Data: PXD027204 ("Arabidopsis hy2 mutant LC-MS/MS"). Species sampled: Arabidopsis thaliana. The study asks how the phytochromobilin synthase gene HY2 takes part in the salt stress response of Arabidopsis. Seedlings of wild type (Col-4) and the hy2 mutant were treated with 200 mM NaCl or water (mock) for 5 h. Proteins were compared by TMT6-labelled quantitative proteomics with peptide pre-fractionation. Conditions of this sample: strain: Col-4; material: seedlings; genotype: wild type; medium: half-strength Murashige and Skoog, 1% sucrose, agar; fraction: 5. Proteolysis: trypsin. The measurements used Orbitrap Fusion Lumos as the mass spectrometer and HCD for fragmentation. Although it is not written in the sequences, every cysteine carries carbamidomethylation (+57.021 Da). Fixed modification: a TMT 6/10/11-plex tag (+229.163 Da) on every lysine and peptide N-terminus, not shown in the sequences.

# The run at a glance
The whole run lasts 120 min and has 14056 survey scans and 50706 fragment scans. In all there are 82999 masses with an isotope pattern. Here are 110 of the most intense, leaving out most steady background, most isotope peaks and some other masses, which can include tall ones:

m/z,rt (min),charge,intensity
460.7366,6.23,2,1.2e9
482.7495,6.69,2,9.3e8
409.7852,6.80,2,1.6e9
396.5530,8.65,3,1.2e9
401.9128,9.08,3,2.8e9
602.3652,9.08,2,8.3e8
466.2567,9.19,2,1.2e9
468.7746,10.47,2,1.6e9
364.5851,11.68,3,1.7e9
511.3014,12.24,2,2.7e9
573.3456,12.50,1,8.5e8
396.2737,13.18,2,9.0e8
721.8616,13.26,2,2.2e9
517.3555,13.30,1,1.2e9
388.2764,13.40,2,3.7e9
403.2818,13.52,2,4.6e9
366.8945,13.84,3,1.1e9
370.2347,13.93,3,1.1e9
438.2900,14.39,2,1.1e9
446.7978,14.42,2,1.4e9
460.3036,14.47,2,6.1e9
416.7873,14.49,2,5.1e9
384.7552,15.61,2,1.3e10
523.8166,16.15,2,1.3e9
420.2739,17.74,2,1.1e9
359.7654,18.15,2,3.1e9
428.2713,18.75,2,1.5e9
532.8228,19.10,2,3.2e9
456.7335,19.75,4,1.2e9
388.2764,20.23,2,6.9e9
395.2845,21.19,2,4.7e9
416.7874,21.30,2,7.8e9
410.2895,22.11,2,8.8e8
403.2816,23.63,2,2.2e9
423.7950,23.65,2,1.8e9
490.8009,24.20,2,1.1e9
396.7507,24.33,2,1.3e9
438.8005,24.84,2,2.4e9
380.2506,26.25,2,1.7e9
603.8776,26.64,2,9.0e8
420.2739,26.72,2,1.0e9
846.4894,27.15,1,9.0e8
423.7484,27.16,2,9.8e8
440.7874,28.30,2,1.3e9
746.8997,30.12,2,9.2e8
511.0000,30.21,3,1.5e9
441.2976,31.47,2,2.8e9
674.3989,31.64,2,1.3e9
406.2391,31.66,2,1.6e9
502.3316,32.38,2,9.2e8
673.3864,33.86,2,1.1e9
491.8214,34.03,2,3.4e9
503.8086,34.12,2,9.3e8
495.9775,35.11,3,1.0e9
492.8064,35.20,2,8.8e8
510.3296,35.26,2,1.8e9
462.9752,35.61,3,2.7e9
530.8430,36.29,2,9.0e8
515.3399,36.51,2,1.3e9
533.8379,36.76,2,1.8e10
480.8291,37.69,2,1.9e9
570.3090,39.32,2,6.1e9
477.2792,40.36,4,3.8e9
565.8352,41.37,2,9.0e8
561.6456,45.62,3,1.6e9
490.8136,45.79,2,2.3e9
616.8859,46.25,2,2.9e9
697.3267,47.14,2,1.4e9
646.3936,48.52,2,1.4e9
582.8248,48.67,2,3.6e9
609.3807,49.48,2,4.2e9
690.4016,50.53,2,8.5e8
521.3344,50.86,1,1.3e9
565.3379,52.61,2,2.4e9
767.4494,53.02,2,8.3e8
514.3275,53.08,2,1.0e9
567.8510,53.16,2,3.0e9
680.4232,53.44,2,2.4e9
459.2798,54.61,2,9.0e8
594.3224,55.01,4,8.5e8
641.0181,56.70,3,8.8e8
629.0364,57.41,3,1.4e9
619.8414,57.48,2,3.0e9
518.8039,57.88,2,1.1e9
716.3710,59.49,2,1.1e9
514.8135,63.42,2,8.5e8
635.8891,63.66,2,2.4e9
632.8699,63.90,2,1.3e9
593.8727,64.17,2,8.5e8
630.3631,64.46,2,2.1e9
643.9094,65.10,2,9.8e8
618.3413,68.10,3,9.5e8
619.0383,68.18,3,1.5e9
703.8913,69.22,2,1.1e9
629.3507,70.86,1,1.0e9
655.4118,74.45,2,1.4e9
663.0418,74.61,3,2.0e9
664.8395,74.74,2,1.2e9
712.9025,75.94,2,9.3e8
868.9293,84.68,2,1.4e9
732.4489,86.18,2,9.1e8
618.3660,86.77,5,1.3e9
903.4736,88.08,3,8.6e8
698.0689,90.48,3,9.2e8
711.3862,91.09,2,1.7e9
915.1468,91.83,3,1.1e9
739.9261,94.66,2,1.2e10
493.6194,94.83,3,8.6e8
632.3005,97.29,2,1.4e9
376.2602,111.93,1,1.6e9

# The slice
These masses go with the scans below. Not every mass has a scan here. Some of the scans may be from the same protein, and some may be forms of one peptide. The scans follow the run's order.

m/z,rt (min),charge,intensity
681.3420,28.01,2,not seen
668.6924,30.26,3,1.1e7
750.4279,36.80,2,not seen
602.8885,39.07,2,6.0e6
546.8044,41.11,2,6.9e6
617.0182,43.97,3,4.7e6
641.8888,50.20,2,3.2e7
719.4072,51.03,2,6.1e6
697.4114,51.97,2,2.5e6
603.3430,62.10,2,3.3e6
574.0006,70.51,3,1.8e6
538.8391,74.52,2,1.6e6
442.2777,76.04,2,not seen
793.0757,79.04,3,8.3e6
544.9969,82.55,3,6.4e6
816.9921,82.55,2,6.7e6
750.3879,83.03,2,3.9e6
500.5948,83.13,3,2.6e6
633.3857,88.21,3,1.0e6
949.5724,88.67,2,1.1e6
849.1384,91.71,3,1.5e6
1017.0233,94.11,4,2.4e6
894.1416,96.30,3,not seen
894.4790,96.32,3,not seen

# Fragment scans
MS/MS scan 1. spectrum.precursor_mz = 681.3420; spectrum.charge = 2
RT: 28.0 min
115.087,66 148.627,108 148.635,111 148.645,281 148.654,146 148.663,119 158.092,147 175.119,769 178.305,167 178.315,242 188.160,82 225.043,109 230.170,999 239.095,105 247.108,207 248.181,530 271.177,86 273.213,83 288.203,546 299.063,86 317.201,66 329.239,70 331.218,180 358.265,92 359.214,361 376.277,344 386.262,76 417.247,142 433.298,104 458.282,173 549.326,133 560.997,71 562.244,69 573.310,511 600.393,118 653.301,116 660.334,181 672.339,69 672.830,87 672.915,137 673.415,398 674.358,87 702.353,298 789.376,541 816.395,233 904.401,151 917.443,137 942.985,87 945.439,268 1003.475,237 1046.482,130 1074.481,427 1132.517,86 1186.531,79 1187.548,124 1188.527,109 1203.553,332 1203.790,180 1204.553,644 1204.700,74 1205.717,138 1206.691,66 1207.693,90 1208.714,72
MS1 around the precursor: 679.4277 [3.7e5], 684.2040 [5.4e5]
First choice: EVDENEELR (99%)
Source protein: Probable LRR receptor-like serine/threonine-protein kinase At1g53440 (At1g53440, C0LGG9) (or a close relative)
Peak assignments:
- y1-17, 158.092
- y1, 175.119
- tag ion, 230.170
- y2-17, 271.177
- y2, 288.203
- a1, 331.218
- b1, 359.214
- y3, 417.247
- b2, 458.282
- b3, 573.310
- y5, 660.334
- parent-18^2, 672.339
- parent-17^2, 672.830
- a4, 674.358
- b4, 702.353
- y6, 789.376
- b5, 816.395
- y7, 904.401
- a6, 917.443
- b6, 945.439
- y8, 1003.475
- a7, 1046.482
- b7, 1074.481

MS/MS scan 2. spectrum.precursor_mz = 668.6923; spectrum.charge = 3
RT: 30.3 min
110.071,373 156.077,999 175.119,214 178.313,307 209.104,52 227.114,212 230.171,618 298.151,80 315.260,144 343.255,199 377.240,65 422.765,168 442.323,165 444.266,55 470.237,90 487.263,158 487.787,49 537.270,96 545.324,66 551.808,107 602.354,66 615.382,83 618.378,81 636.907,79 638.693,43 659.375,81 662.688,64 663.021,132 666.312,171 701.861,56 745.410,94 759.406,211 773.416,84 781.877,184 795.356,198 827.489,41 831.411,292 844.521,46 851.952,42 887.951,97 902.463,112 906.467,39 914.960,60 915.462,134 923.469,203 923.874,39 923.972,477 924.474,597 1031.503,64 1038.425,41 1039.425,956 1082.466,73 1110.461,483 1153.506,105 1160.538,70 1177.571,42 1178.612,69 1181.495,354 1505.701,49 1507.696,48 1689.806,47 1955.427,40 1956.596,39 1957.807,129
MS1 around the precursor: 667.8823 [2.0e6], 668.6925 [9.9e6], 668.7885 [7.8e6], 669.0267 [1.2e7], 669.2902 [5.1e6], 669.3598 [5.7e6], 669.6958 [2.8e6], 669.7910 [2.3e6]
First choice: IVCGNEEEKPSQR (99%)
Source protein: Thiohydroximate-O-sulfate sulfur/sulfate-lyase (nitrile-forming) NSP5 (NSP5, Q93XW5)
Peak assignments:
- y1, 175.119
- tag ion, 230.171
- a1, 315.260
- b1, 343.255
- y5^2, 422.765
- b2, 442.323
- y4-17, 470.237
- y4, 487.263
- y7^2, 551.808
- b3, 602.354
- b4, 659.375
- parent-18^3, 662.688
- parent-17^3, 663.021
- y10^2, 701.861
- b9^2, 759.406
- b5, 773.416
- y11^2, 781.877
- y5-17, 827.489
- y12^2, 831.411
- y5, 844.521
- b6, 902.463
- b12-18^2, 906.467
- b7, 1031.503
- b8, 1160.538
Likely interfering peptide: FCEEEDAAH, charge 2, m/z 668.79; its peaks: y1 156.077, y2 227.114, y3 298.151, b2 537.270, b3 666.312, b4 795.356, b6 1039.425, b7 1110.461, b8 1181.495

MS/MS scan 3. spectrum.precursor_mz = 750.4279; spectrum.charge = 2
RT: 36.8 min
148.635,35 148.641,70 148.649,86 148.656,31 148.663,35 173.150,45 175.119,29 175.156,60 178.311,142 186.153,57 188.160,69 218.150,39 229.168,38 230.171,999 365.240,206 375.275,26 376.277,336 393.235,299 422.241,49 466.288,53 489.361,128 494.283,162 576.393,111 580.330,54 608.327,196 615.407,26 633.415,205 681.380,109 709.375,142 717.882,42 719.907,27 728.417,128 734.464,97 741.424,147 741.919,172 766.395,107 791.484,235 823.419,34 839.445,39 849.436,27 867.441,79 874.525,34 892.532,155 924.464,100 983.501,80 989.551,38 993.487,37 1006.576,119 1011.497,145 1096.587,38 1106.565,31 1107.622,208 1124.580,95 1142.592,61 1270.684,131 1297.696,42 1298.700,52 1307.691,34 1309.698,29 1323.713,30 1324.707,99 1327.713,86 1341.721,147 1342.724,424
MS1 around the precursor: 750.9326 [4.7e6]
First choice: YTNTGTGSLK (99%)
Source protein: Probable inactive purple acid phosphatase 1 (PAP1, Q9LMX4)
Peak assignments:
- tag ion, 230.171
- a1, 365.240
- y1, 376.277
- b1, 393.235
- a2, 466.288
- y2, 489.361
- b2, 494.283
- y3, 576.393
- a3, 580.330
- b3, 608.327
- y4-18, 615.407
- y4, 633.415
- a4, 681.380
- b4, 709.375
- y5, 734.464
- parent-18^2, 741.424
- parent-17^2, 741.919
- b5, 766.395
- y6, 791.484
- a6, 839.445
- b6-18, 849.436
- b6, 867.441
- y7-18, 874.525
- y7, 892.532
- b7, 924.464
- a8, 983.501
- y8-17, 989.551
- b8-18, 993.487
- y8, 1006.576
- b8, 1011.497
- a9, 1096.587
- b9-18, 1106.565
- y9, 1107.622
- b9, 1124.580

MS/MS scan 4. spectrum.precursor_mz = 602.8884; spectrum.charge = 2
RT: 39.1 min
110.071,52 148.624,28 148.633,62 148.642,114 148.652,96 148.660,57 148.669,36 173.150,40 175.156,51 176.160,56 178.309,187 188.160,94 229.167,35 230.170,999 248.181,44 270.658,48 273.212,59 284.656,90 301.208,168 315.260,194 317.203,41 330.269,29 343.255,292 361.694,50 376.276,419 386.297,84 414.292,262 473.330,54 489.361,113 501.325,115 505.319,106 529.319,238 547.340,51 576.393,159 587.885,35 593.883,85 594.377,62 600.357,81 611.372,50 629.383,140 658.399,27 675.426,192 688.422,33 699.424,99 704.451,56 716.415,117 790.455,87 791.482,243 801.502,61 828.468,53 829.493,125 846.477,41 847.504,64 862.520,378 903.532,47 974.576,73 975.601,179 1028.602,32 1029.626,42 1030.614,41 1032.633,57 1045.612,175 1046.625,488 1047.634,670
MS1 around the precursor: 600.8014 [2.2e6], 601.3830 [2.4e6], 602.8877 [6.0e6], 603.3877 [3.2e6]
First choice: LASQSLK (99%)
Source protein: Probable LRR receptor-like serine/threonine-protein kinase At1g53440 (At1g53440, C0LGG9)
Peak assignments:
- tag ion, 230.170
- a1, 315.260
- b1, 343.255
- y1, 376.276
- a2, 386.297
- b2, 414.292
- a3, 473.330
- y2, 489.361
- b3, 501.325
- y3, 576.393
- parent-18^2, 593.883
- parent-17^2, 594.377
- b4-18, 611.372
- b4, 629.383
- a5, 688.422
- y4, 704.451
- b5, 716.415
- y5, 791.482
- a6, 801.502
- b6, 829.493
- y6, 862.520

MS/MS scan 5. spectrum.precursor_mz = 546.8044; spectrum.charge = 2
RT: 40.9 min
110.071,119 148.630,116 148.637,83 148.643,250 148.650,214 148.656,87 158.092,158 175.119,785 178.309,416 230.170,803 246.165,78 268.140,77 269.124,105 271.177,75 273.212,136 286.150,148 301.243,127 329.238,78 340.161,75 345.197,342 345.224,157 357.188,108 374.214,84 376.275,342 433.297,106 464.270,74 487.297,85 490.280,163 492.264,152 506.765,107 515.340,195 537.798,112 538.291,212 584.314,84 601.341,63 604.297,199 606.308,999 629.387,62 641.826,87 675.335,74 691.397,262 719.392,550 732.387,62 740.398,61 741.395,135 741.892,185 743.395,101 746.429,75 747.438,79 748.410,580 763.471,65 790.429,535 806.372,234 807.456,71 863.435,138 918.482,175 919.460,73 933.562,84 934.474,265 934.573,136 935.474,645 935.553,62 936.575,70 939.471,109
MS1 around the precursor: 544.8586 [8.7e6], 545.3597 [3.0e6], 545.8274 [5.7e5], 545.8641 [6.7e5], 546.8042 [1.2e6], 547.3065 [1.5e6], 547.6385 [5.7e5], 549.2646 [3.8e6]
First choice: DFNIAQR (99%)
Source protein: Probable LRR receptor-like serine/threonine-protein kinase At1g53440 (At1g53440, C0LGG9)
Peak assignments:
- y1-17, 158.092
- y1, 175.119
- tag ion, 230.170
- y2-17, 286.150
- b1, 345.197
- y3-17, 357.188
- y3, 374.214
- a2, 464.270
- y4, 487.297
- b2, 492.264
- parent-18^2, 537.798
- parent-17^2, 538.291
- y5-17, 584.314
- y5, 601.341
- b3, 606.308
- a4, 691.397
- b4, 719.392
- y6, 748.410
- b5, 790.429
- b6, 918.482
Likely interfering peptide: VCDAMLR, charge 2, m/z 547.29; its peaks: y4 490.280, b3 604.297, b4 675.335, b5 806.372, b6 919.460

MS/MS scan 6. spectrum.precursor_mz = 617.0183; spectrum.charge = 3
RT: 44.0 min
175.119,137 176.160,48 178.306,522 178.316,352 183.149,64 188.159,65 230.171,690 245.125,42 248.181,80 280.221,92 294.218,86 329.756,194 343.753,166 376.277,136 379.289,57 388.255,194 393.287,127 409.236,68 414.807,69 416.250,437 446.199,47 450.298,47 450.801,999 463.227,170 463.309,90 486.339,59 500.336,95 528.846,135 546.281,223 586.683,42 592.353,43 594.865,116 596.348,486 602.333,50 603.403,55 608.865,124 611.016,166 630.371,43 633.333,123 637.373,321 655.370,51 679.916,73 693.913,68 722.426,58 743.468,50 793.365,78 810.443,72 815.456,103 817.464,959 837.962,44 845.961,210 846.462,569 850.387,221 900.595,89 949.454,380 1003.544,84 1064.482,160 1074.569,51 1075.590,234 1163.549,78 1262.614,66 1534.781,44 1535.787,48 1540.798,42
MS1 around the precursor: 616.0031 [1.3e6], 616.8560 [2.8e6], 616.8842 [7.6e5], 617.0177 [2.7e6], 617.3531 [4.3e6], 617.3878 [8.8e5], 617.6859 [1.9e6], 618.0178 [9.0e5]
First choice: KVVDVGCGIGGSSR (99%)
Source protein: Tocopherol O-methyltransferase, chloroplastic (VTE4, Q9ZSK1)
Peak assignments:
- y1, 175.119
- tag ion, 230.171
- y2-17, 245.125
- b1^2, 294.218
- b2^2, 343.753
- b3^2, 393.287
- y5-17, 446.199
- b4^2, 450.801
- y5, 463.227
- b5^2, 500.336
- b6^2, 528.846
- b7^2, 608.865
- parent-18^3, 611.016
- y7, 633.333
- b8^2, 637.373
- b9^2, 693.913
- b10^2, 722.426
- y8, 793.365
- b13^2, 837.962
- y9, 850.387
- b4, 900.595
- y10, 949.454
- y11, 1064.482
- y12, 1163.549
- y13, 1262.614

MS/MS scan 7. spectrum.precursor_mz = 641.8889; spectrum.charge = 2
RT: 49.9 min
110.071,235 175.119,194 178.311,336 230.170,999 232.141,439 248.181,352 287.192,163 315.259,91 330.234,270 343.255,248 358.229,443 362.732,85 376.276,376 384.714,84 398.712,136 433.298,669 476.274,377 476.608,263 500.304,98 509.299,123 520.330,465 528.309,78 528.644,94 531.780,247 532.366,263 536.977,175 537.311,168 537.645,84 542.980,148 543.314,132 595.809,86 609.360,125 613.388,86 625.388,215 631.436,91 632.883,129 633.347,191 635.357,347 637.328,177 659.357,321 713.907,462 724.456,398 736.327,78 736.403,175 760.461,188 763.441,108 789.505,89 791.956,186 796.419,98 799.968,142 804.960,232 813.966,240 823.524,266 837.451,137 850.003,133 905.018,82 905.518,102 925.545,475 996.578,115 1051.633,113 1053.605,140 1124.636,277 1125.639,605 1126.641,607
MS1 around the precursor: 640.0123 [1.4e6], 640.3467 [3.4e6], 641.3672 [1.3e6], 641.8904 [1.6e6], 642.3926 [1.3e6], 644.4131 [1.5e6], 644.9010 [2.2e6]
First choice: GAPGLVVVEGR (99%)
Source protein: Thiohydroximate-O-sulfate sulfur/sulfate-lyase (nitrile-forming) NSP5 (NSP5, Q93XW5)
Peak assignments:
- y1, 175.119
- tag ion, 230.170
- y2, 232.141
- b1, 287.192
- a2, 330.234
- b2, 358.229
- b5, 625.388
- parent-18^2, 632.883
- b6, 724.456
- b7, 823.524
- y9, 925.545
- y10, 996.578
- b9, 1051.633

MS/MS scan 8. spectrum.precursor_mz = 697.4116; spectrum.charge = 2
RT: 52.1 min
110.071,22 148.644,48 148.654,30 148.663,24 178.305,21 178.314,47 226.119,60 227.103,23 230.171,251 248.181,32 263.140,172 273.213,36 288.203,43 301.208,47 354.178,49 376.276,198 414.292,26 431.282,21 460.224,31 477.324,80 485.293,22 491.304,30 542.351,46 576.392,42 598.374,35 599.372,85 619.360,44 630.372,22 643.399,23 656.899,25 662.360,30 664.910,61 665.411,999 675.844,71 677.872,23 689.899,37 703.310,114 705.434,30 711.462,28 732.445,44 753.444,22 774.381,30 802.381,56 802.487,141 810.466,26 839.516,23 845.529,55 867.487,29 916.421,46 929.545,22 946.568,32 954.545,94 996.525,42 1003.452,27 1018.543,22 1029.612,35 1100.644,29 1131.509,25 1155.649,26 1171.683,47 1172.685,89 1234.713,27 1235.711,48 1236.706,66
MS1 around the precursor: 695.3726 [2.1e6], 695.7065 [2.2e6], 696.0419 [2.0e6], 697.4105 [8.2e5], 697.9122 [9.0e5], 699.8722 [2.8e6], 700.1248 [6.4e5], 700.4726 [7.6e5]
First choice: AM[+15.9949]TLLQDK (90%)
Source protein: DNA/RNA-binding protein Alba-like domain-containing protein (AN1_LOCUS6637, A0A654EPD5)
Peak assignments:
- tag ion, 230.171
- a1, 273.213
- b1, 301.208
- y1, 376.276
- b3-64, 485.293
- y2, 491.304
- b4-64, 598.374
- y3, 619.360
- parent-64^2, 665.411
- b5-64, 711.462
- y4, 732.445
- b6-64, 839.516
- y5, 845.529
- y6-17, 929.545
- y6, 946.568
- b7-64, 954.545
- b7, 1018.543
- y7-64, 1029.612

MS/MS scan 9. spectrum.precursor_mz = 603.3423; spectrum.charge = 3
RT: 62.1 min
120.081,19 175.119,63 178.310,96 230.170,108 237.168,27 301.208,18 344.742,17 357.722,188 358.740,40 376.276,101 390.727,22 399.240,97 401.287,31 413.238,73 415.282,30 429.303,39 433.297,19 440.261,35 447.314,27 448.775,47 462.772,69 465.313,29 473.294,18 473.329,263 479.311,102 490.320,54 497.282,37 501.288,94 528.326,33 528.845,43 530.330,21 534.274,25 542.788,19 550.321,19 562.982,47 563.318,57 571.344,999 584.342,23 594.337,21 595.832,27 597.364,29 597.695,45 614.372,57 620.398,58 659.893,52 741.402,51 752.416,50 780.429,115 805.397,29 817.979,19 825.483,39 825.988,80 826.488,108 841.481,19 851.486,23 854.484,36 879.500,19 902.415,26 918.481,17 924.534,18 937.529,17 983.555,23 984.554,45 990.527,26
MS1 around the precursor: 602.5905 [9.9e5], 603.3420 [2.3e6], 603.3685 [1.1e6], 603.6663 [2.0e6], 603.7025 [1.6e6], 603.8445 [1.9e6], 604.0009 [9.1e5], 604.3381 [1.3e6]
First choice: none found

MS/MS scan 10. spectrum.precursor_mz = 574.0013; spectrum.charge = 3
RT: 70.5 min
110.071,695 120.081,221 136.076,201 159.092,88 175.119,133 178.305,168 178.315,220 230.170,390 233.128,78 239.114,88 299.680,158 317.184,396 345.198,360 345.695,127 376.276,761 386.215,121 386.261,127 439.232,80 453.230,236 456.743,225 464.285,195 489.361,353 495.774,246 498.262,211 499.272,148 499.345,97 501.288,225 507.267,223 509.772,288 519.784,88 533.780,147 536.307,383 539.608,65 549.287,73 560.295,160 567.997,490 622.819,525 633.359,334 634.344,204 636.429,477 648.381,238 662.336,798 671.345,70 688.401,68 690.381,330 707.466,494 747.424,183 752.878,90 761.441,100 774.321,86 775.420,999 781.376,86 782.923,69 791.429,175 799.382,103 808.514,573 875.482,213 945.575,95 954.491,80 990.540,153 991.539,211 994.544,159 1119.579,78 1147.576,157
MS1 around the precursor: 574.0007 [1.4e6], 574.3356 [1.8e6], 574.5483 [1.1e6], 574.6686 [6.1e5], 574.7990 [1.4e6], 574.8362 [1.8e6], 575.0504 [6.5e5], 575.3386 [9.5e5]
First choice: DPGYIHTAFLK (99%)
Source protein: Probable inactive purple acid phosphatase 1 (PAP1, Q9LMX4)
Peak assignments:
- H immonium, 110.071
- F immonium, 120.081
- Y immonium, 136.076
- tag ion, 230.170
- internal HT, 239.114
- b1, 345.198
- y1, 376.276
- b6^2, 456.743
- y6-18^2, 464.285
- y2, 489.361
- b7-18^2, 498.262
- b3, 499.272
- b7^2, 507.267
- b8-18^2, 533.780
- parent-18^3, 567.997
- a4, 634.344
- y3, 636.429
- b4, 662.336
- y10^2, 688.401
- y4, 707.466
- a5, 747.424
- b5, 775.420
- y5, 808.514
- y6, 945.575

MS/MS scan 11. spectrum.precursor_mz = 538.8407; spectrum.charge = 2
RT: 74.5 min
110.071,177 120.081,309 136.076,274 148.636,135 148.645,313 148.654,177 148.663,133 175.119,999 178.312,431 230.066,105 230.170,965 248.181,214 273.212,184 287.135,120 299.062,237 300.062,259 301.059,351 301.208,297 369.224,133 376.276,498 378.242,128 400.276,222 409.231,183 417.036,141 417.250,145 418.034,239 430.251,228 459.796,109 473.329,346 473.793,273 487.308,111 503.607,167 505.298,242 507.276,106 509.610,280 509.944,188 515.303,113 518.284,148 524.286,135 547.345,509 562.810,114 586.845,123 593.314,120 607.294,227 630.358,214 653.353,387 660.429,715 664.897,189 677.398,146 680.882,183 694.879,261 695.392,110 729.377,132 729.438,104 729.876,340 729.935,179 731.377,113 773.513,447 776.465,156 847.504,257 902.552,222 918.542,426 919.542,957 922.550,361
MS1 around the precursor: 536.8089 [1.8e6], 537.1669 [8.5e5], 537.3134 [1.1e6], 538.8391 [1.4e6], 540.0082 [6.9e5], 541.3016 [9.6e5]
First choice: unknown

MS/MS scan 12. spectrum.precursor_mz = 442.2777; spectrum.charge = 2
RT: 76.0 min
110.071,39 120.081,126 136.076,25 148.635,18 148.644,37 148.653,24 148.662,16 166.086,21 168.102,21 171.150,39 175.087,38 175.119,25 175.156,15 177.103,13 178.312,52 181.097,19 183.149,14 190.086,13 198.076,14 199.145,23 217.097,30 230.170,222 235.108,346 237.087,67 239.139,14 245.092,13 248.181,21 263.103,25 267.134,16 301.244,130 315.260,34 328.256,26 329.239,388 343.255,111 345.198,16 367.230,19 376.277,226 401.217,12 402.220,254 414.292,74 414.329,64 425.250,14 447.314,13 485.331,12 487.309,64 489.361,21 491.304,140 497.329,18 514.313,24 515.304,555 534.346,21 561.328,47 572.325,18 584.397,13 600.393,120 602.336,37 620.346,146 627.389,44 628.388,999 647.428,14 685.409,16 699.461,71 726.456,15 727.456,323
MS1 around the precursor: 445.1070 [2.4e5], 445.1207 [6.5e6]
First choice: unknown

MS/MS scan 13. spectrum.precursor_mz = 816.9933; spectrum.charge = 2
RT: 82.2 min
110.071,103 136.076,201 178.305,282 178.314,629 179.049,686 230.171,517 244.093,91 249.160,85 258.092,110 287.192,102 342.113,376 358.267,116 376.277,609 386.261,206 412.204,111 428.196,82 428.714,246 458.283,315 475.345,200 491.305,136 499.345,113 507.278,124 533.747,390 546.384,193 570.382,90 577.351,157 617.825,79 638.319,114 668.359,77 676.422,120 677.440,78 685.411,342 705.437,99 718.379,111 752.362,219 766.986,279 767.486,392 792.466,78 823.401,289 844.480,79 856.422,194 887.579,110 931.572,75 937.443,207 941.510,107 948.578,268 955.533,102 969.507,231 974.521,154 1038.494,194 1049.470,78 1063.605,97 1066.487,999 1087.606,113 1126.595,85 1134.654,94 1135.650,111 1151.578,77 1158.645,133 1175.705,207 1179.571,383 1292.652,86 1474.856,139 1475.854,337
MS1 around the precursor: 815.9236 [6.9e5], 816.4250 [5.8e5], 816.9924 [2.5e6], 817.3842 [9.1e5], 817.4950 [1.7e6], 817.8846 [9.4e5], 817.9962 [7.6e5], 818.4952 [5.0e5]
First choice: GVLADGMTIAVK (99%)
Source protein: Probable LRR receptor-like serine/threonine-protein kinase At1g53440 (At1g53440, C0LGG9) (or a close relative)
Peak assignments:
- tag ion, 230.171
- internal ADG, 244.093
- b1, 287.192
- a2, 358.267
- y1, 376.277
- b2, 386.261
- y2, 475.345
- b3, 499.345
- y3, 546.384
- b4, 570.382
- b5, 685.411
- y7, 948.578
- b8, 974.521
- y8, 1063.605
- b9, 1087.606
- b10, 1158.645

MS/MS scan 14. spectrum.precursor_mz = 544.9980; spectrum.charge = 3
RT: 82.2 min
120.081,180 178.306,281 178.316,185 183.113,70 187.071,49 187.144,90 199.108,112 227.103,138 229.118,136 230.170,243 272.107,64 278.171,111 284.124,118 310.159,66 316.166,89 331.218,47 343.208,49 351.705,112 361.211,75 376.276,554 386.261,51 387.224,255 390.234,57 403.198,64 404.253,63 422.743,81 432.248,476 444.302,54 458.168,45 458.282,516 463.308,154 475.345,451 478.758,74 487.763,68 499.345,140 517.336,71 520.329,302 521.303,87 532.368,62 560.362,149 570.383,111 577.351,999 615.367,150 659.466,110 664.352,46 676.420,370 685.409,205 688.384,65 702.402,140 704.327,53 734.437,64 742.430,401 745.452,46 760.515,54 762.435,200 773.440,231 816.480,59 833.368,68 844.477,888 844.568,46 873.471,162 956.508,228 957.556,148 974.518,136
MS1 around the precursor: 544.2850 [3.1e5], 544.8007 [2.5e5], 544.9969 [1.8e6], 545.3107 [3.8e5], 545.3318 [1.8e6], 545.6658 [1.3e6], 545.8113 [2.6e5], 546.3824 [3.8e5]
The same neutral mass as scan 13, in a different charge state and at about the same time. Shared peaks include that scan's b2, b3, b4, b5, b8, y1 and y2.
First choice: GVLADGMTIAVK (99%)
Source protein: Probable LRR receptor-like serine/threonine-protein kinase At1g53440 (At1g53440, C0LGG9) (or a close relative)
Peak assignments:
- tag ion, 230.170
- y1, 376.276
- b2, 386.261
- internal GMTI, 403.198
- y2, 475.345
- b3, 499.345
- b4, 570.383
- y10-18^2, 615.367
- y4, 659.466
- b5, 685.409
- b6, 742.430
- y5, 760.515
- b7, 873.471
- b8-18, 956.508
- b8, 974.518

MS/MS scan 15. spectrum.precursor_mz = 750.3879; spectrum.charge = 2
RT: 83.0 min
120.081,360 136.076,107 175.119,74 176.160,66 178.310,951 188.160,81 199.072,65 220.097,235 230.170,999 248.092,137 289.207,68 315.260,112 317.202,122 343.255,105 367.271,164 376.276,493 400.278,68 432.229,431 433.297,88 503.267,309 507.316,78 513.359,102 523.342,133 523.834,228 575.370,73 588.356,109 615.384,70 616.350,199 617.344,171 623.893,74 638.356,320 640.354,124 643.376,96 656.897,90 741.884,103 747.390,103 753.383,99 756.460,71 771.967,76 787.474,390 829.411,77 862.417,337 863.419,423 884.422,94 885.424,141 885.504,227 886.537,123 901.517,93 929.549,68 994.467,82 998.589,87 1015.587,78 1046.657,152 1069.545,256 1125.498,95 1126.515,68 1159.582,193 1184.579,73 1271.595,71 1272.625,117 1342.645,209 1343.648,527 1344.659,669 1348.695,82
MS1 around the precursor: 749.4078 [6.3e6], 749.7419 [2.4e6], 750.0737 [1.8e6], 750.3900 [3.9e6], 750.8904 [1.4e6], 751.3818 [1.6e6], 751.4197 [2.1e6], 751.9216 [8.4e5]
First choice: SDAIMDMMK (99%)
Source protein: Sterol carrier protein 2 (SCP2, Q9FMN0)
Peak assignments:
- tag ion, 230.170
- a1, 289.207
- b1, 317.202
- y1, 376.276
- b2, 432.229
- b3, 503.267
- y2, 507.316
- a4, 588.356
- b4, 616.350
- y3, 638.356
- b5, 747.390
- y4, 753.383
- b6, 862.417
- y5, 884.422

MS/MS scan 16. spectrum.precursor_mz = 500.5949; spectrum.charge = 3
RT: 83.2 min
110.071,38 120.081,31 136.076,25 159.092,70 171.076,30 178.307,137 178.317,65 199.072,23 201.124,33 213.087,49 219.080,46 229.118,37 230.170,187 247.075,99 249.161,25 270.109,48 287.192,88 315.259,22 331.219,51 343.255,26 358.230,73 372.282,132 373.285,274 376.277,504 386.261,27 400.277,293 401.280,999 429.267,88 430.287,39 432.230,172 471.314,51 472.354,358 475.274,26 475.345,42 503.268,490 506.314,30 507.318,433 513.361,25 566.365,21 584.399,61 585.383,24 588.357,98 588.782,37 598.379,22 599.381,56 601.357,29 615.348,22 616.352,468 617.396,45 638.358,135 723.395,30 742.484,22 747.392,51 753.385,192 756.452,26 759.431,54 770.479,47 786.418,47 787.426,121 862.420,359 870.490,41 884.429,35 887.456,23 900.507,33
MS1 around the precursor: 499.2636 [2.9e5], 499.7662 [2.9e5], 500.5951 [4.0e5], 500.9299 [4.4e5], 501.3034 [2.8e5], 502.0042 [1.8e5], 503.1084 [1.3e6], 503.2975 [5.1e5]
The same neutral mass as scan 15, at another charge and at about the same time. Shared peaks include scan 15's b4, b5, b6, y1, y2, y3, y4 and y5.
First choice: SDAIMDMMK (99%)
Source protein: Sterol carrier protein 2 (SCP2, Q9FMN0)
Peak assignments:
- tag ion, 230.170
- y1, 376.277
- b2, 432.230
- a3, 475.274
- b3, 503.268
- y2, 507.318
- a4, 588.357
- b4, 616.352
- y3, 638.358
- b5, 747.392
- y4, 753.385
- b6, 862.420
- y5, 884.429

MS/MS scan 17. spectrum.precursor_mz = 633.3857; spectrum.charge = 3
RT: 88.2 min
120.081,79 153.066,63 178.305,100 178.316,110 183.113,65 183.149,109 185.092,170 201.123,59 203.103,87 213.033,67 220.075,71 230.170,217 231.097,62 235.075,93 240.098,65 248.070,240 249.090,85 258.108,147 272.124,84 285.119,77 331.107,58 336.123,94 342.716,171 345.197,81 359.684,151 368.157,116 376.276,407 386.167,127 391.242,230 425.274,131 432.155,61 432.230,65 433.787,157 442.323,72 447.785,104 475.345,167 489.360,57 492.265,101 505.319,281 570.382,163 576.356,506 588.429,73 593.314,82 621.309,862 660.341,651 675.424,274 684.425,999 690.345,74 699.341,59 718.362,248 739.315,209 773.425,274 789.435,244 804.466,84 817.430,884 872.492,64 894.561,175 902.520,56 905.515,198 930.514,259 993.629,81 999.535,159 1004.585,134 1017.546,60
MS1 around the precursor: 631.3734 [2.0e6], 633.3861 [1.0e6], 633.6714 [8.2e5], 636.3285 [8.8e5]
First choice: VLQNPIVTEVAEK (99%)
Source protein: Aldo-keto reductase family 4 member C8 (AKR4C8, O80944)
Peak assignments:
- tag ion, 230.170
- y1, 376.276
- b2, 442.323
- y2, 505.319
- b3, 570.382
- y3, 576.356
- y4, 675.424
- b4, 684.425
- y5, 804.466
- b6, 894.561
- y6, 905.515
- b7, 993.629
- y7, 1004.585

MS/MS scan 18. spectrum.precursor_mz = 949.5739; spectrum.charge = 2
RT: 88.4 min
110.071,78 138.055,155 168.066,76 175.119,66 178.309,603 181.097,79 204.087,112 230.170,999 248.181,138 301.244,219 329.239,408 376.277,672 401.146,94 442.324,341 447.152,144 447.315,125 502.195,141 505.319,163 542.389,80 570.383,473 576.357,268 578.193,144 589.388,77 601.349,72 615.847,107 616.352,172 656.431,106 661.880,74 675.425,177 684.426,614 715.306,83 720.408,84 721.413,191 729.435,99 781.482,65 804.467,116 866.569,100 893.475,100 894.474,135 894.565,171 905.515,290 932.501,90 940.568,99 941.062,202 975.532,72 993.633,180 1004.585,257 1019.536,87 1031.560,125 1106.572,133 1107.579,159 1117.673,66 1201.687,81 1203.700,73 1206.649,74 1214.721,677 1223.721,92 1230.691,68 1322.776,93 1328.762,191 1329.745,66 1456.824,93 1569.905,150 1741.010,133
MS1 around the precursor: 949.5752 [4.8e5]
The same neutral mass as scan 17, at another charge and at about the same time. The peaks in common include that scan's b7, y1, y2, y3, y4, y5, y6 and y7.
First choice: VLQNPIVTEVAEK (99%)
Source protein: Aldo-keto reductase family 4 member C8 (AKR4C8, O80944)
Peak assignments:
- tag ion, 230.170
- a1, 301.244
- b1, 329.239
- y1, 376.277
- b2, 442.324
- y2, 505.319
- a3, 542.389
- b3, 570.383
- y3, 576.357
- a4, 656.431
- y4, 675.425
- b4, 684.426
- y11-17^2, 720.408
- b5, 781.482
- y5, 804.467
- a6, 866.569
- b6, 894.565
- y6, 905.515
- parent-18^2, 940.568
- parent-17^2, 941.062
- b7, 993.633
- y7, 1004.585
- y8, 1117.673
- y9, 1214.721
- b9, 1223.721
- y10, 1328.762
- y11, 1456.824
- y12, 1569.905

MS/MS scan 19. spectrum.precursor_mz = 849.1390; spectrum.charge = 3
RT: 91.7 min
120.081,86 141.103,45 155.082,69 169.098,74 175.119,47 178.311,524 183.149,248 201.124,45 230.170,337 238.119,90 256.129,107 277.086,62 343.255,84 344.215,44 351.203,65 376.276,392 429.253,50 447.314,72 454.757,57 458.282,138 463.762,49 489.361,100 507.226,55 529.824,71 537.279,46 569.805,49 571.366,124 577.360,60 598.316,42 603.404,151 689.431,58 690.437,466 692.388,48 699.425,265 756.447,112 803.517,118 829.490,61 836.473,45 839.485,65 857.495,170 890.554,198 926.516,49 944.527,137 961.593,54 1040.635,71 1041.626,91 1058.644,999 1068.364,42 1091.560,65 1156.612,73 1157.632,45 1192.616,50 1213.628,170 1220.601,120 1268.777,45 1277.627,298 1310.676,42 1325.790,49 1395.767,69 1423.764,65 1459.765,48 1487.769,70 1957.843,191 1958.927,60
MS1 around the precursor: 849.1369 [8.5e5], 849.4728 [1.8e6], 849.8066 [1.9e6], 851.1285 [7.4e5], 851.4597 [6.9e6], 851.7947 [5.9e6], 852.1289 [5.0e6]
First choice: LDLQGTSM[+15.9949]EGPIPASISNLK (99%)
Source protein: Probable LRR receptor-like serine/threonine-protein kinase At1g53440 (At1g53440, C0LGG9)
Peak assignments:
- internal PA-28, 141.103
- internal GP, 155.082
- internal PA, 169.098
- internal SI, 201.124
- tag ion, 230.170
- internal PAS-18, 238.119
- internal PAS, 256.129
- internal M[+15.9949]E, 277.086
- b1, 343.255
- y1, 376.276
- b2, 458.282
- y2, 489.361
- y8^2, 529.824
- b3, 571.366
- y9-18^2, 577.360
- y3, 603.404
- y4, 690.437
- b4, 699.425
- b5, 756.447
- y5, 803.517
- b6-18, 839.485
- b6, 857.495
- y6, 890.554
- b7-18, 926.516
- b7, 944.527
- y7, 961.593
- y8-18, 1040.635
- y8, 1058.644
- b8, 1091.560
- b9-64, 1156.612
- a9, 1192.616
- b10-64, 1213.628
- b9, 1220.601
- y10, 1268.777
- b10, 1277.627
- b11-64, 1310.676
- y11, 1325.790
- b12-64, 1423.764
- a12, 1459.765
- b12, 1487.769

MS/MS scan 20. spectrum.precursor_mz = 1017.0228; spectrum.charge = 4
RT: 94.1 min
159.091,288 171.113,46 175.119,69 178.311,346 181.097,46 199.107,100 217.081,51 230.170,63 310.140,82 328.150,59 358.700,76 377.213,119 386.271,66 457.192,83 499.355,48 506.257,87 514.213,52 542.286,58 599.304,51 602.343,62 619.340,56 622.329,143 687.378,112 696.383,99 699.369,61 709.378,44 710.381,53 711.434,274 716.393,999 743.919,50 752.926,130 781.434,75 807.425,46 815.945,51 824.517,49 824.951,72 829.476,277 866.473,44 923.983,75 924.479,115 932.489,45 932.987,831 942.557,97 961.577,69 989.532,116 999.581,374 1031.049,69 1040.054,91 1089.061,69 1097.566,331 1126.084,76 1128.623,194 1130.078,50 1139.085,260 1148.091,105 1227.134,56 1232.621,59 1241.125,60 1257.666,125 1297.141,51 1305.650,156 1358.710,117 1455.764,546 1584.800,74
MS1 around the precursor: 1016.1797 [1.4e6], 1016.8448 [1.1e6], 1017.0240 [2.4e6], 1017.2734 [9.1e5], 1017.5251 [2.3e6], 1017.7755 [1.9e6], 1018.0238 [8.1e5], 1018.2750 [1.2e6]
First choice: RIPDLHQNTSIGSTDITDTWEPTEEGLLPLETTR (99%)
Source protein: DNA/RNA-binding protein Alba-like domain-containing protein (AN1_LOCUS6637, A0A654EPD5)
Peak assignments:
- W immonium, 159.091
- internal IG, 171.113
- y1, 175.119
- internal PT-18, 181.097
- internal PT, 199.107
- internal TD, 217.081
- tag ion, 230.170
- internal EPT-18, 310.140
- internal EPT, 328.150
- y6^2, 358.700
- y3, 377.213
- b1, 386.271
- internal EPTE, 457.192
- b2, 499.355
- y4, 506.257
- internal PTEEG, 514.213
- b8^2, 602.343
- y5, 619.340
- b15^3, 622.329
- b10-18^2, 687.378
- b10^2, 696.383
- y6-17, 699.369
- b4, 711.434
- y6, 716.393
- b11-18^2, 743.919
- b11^2, 752.926
- b12^2, 781.434
- b13-18^2, 815.945
- b5, 824.517
- b13^2, 824.951
- y7, 829.476
- b14-18^2, 866.473
- b15-18^2, 923.983
- b15-17^2, 924.479
- b15^2, 932.987
- y8, 942.557
- b6, 961.577
- b16^2, 989.532
- y9, 999.581
- b17-18^2, 1031.049
- b17^2, 1040.054
- b18-17^2, 1089.061
- b18^2, 1097.566
- y10, 1128.623
- b19-18^2, 1139.085
- b19^2, 1148.091
- b20-17^2, 1232.621
- b20^2, 1241.125
- y11, 1257.666
- b21-17^2, 1297.141
- b21^2, 1305.650
- y12, 1358.710
- y13, 1455.764
- y14, 1584.800

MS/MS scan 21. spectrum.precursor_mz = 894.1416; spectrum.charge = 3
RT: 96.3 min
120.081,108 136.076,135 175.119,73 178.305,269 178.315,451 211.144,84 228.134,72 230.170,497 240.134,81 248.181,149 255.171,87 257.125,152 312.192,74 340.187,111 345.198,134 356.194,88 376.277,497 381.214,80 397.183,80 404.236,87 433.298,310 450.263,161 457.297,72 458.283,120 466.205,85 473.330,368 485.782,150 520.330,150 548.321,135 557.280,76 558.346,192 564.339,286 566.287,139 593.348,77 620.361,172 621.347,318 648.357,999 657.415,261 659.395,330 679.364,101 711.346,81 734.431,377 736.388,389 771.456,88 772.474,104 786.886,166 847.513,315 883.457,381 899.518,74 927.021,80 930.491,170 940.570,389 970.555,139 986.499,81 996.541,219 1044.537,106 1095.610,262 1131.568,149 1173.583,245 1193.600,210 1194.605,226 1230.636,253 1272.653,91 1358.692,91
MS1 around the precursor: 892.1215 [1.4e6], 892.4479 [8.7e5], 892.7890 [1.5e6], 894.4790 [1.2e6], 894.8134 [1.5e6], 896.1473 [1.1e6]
First choice: SSPFPGQNSVQQVVIFGDMGK (99%)
Source protein: Probable inactive purple acid phosphatase 1 (PAP1, Q9LMX4)
Peak assignments:
- F immonium, 120.081
- tag ion, 230.170
- y4^2, 340.187
- internal VQQ, 356.194
- y1, 376.277
- internal PGQN, 397.183
- b2, 404.236
- y2, 433.298
- y3, 564.339
- a4, 620.361
- b4, 648.357
- y4, 679.364
- y5, 736.388
- y6, 883.457
- b7, 930.491
- y7, 996.541
- b8, 1044.537
- y8, 1095.610
- b9, 1131.568
- b10, 1230.636
- b11, 1358.692

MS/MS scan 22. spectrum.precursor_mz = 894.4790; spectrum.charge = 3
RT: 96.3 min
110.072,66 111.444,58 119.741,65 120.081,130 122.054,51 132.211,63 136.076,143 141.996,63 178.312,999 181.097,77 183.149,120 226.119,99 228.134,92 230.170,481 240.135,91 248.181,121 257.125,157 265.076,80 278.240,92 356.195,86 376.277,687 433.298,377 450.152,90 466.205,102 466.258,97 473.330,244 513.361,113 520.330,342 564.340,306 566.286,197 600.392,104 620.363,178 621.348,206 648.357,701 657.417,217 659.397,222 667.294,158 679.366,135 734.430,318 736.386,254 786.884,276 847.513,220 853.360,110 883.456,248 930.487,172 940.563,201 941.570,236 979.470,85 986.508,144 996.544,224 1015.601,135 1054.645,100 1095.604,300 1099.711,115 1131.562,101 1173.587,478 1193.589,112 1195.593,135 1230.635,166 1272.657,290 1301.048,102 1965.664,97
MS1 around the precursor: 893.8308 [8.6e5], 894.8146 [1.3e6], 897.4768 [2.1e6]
First choice: SSPFPGQNSVQQVVIFGDMGK via the M+1 peak (99%)
Source protein: Probable inactive purple acid phosphatase 1 (PAP1, Q9LMX4)
Peak assignments:
- F immonium, 120.081
- tag ion, 230.170
- internal VQQ, 356.195
- y1, 376.277
- y2, 433.298
- y3, 564.340
- a4, 620.363
- b4, 648.357
- y4, 679.366
- y5, 736.386
- y6, 883.456
- b7, 930.487
- y7, 996.544
- y8, 1095.604
- b9, 1131.562
- b10, 1230.635

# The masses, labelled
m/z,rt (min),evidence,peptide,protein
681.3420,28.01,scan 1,EVDENEELR,At1g53440 (or a close relative)
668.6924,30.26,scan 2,IVCGNEEEKPSQR,NSP5
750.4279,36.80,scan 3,YTNTGTGSLK,PAP1
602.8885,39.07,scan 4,LASQSLK,At1g53440
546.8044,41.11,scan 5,DFNIAQR,At1g53440
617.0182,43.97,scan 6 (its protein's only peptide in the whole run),KVVDVGCGIGGSSR,VTE4 (rests on one peptide)
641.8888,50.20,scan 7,GAPGLVVVEGR,NSP5
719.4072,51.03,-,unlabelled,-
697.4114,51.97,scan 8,AM[+15.9949]TLLQDK,DNA/RNA-binding protein Alba-like domain-containing protein (A0A654EPD5)
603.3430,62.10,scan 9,unlabelled,-
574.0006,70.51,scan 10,DPGYIHTAFLK,PAP1
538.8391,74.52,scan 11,unlabelled,-
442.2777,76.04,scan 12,unlabelled,-
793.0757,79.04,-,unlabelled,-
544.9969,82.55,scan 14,GVLADGMTIAVK,At1g53440 (or a close relative)
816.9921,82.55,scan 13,GVLADGMTIAVK,At1g53440 (or a close relative)
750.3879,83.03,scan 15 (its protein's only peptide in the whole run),SDAIMDMMK,SCP2 (rests on one peptide)
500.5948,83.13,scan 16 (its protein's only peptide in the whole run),SDAIMDMMK,SCP2 (rests on one peptide)
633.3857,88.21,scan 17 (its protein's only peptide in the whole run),VLQNPIVTEVAEK,AKR4C8 (rests on one peptide)
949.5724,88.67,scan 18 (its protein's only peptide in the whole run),VLQNPIVTEVAEK,AKR4C8 (rests on one peptide)
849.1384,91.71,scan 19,LDLQGTSM[+15.9949]EGPIPASISNLK,At1g53440
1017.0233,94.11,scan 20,RIPDLHQNTSIGSTDITDTWEPTEEGLLPLETTR,DNA/RNA-binding protein Alba-like domain-containing protein (A0A654EPD5)
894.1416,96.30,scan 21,SSPFPGQNSVQQVVIFGDMGK,PAP1
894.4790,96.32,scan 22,SSPFPGQNSVQQVVIFGDMGK via the M+1 peak,PAP1

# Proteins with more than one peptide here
- Scans 1, 4, 5, 13, 14 and 19: 5 peptides of Probable LRR receptor-like serine/threonine-protein kinase At1g53440 (At1g53440, C0LGG9). These scans cover residues 236-255, 481-487, 535-541, 638-646 and 684-695 of its 1035 residues. 2 of the peptides could also come from a close relative.
- Scans 2 and 7: 2 peptides of Thiohydroximate-O-sulfate sulfur/sulfate-lyase (nitrile-forming) NSP5 (NSP5, Q93XW5). These scans cover residues 174-184 and 271-283 of its 326 residues.
- Scans 3, 10, 21 and 22: 3 peptides of Probable inactive purple acid phosphatase 1 (PAP1, Q9LMX4). These scans cover residues 122-131, 237-247 and 278-298 of its 613 residues.
- Scans 8 and 20: 2 peptides of DNA/RNA-binding protein Alba-like domain-containing protein (AN1_LOCUS6637, A0A654EPD5). These scans cover residues 36-43 and 70-103 of its 350 residues.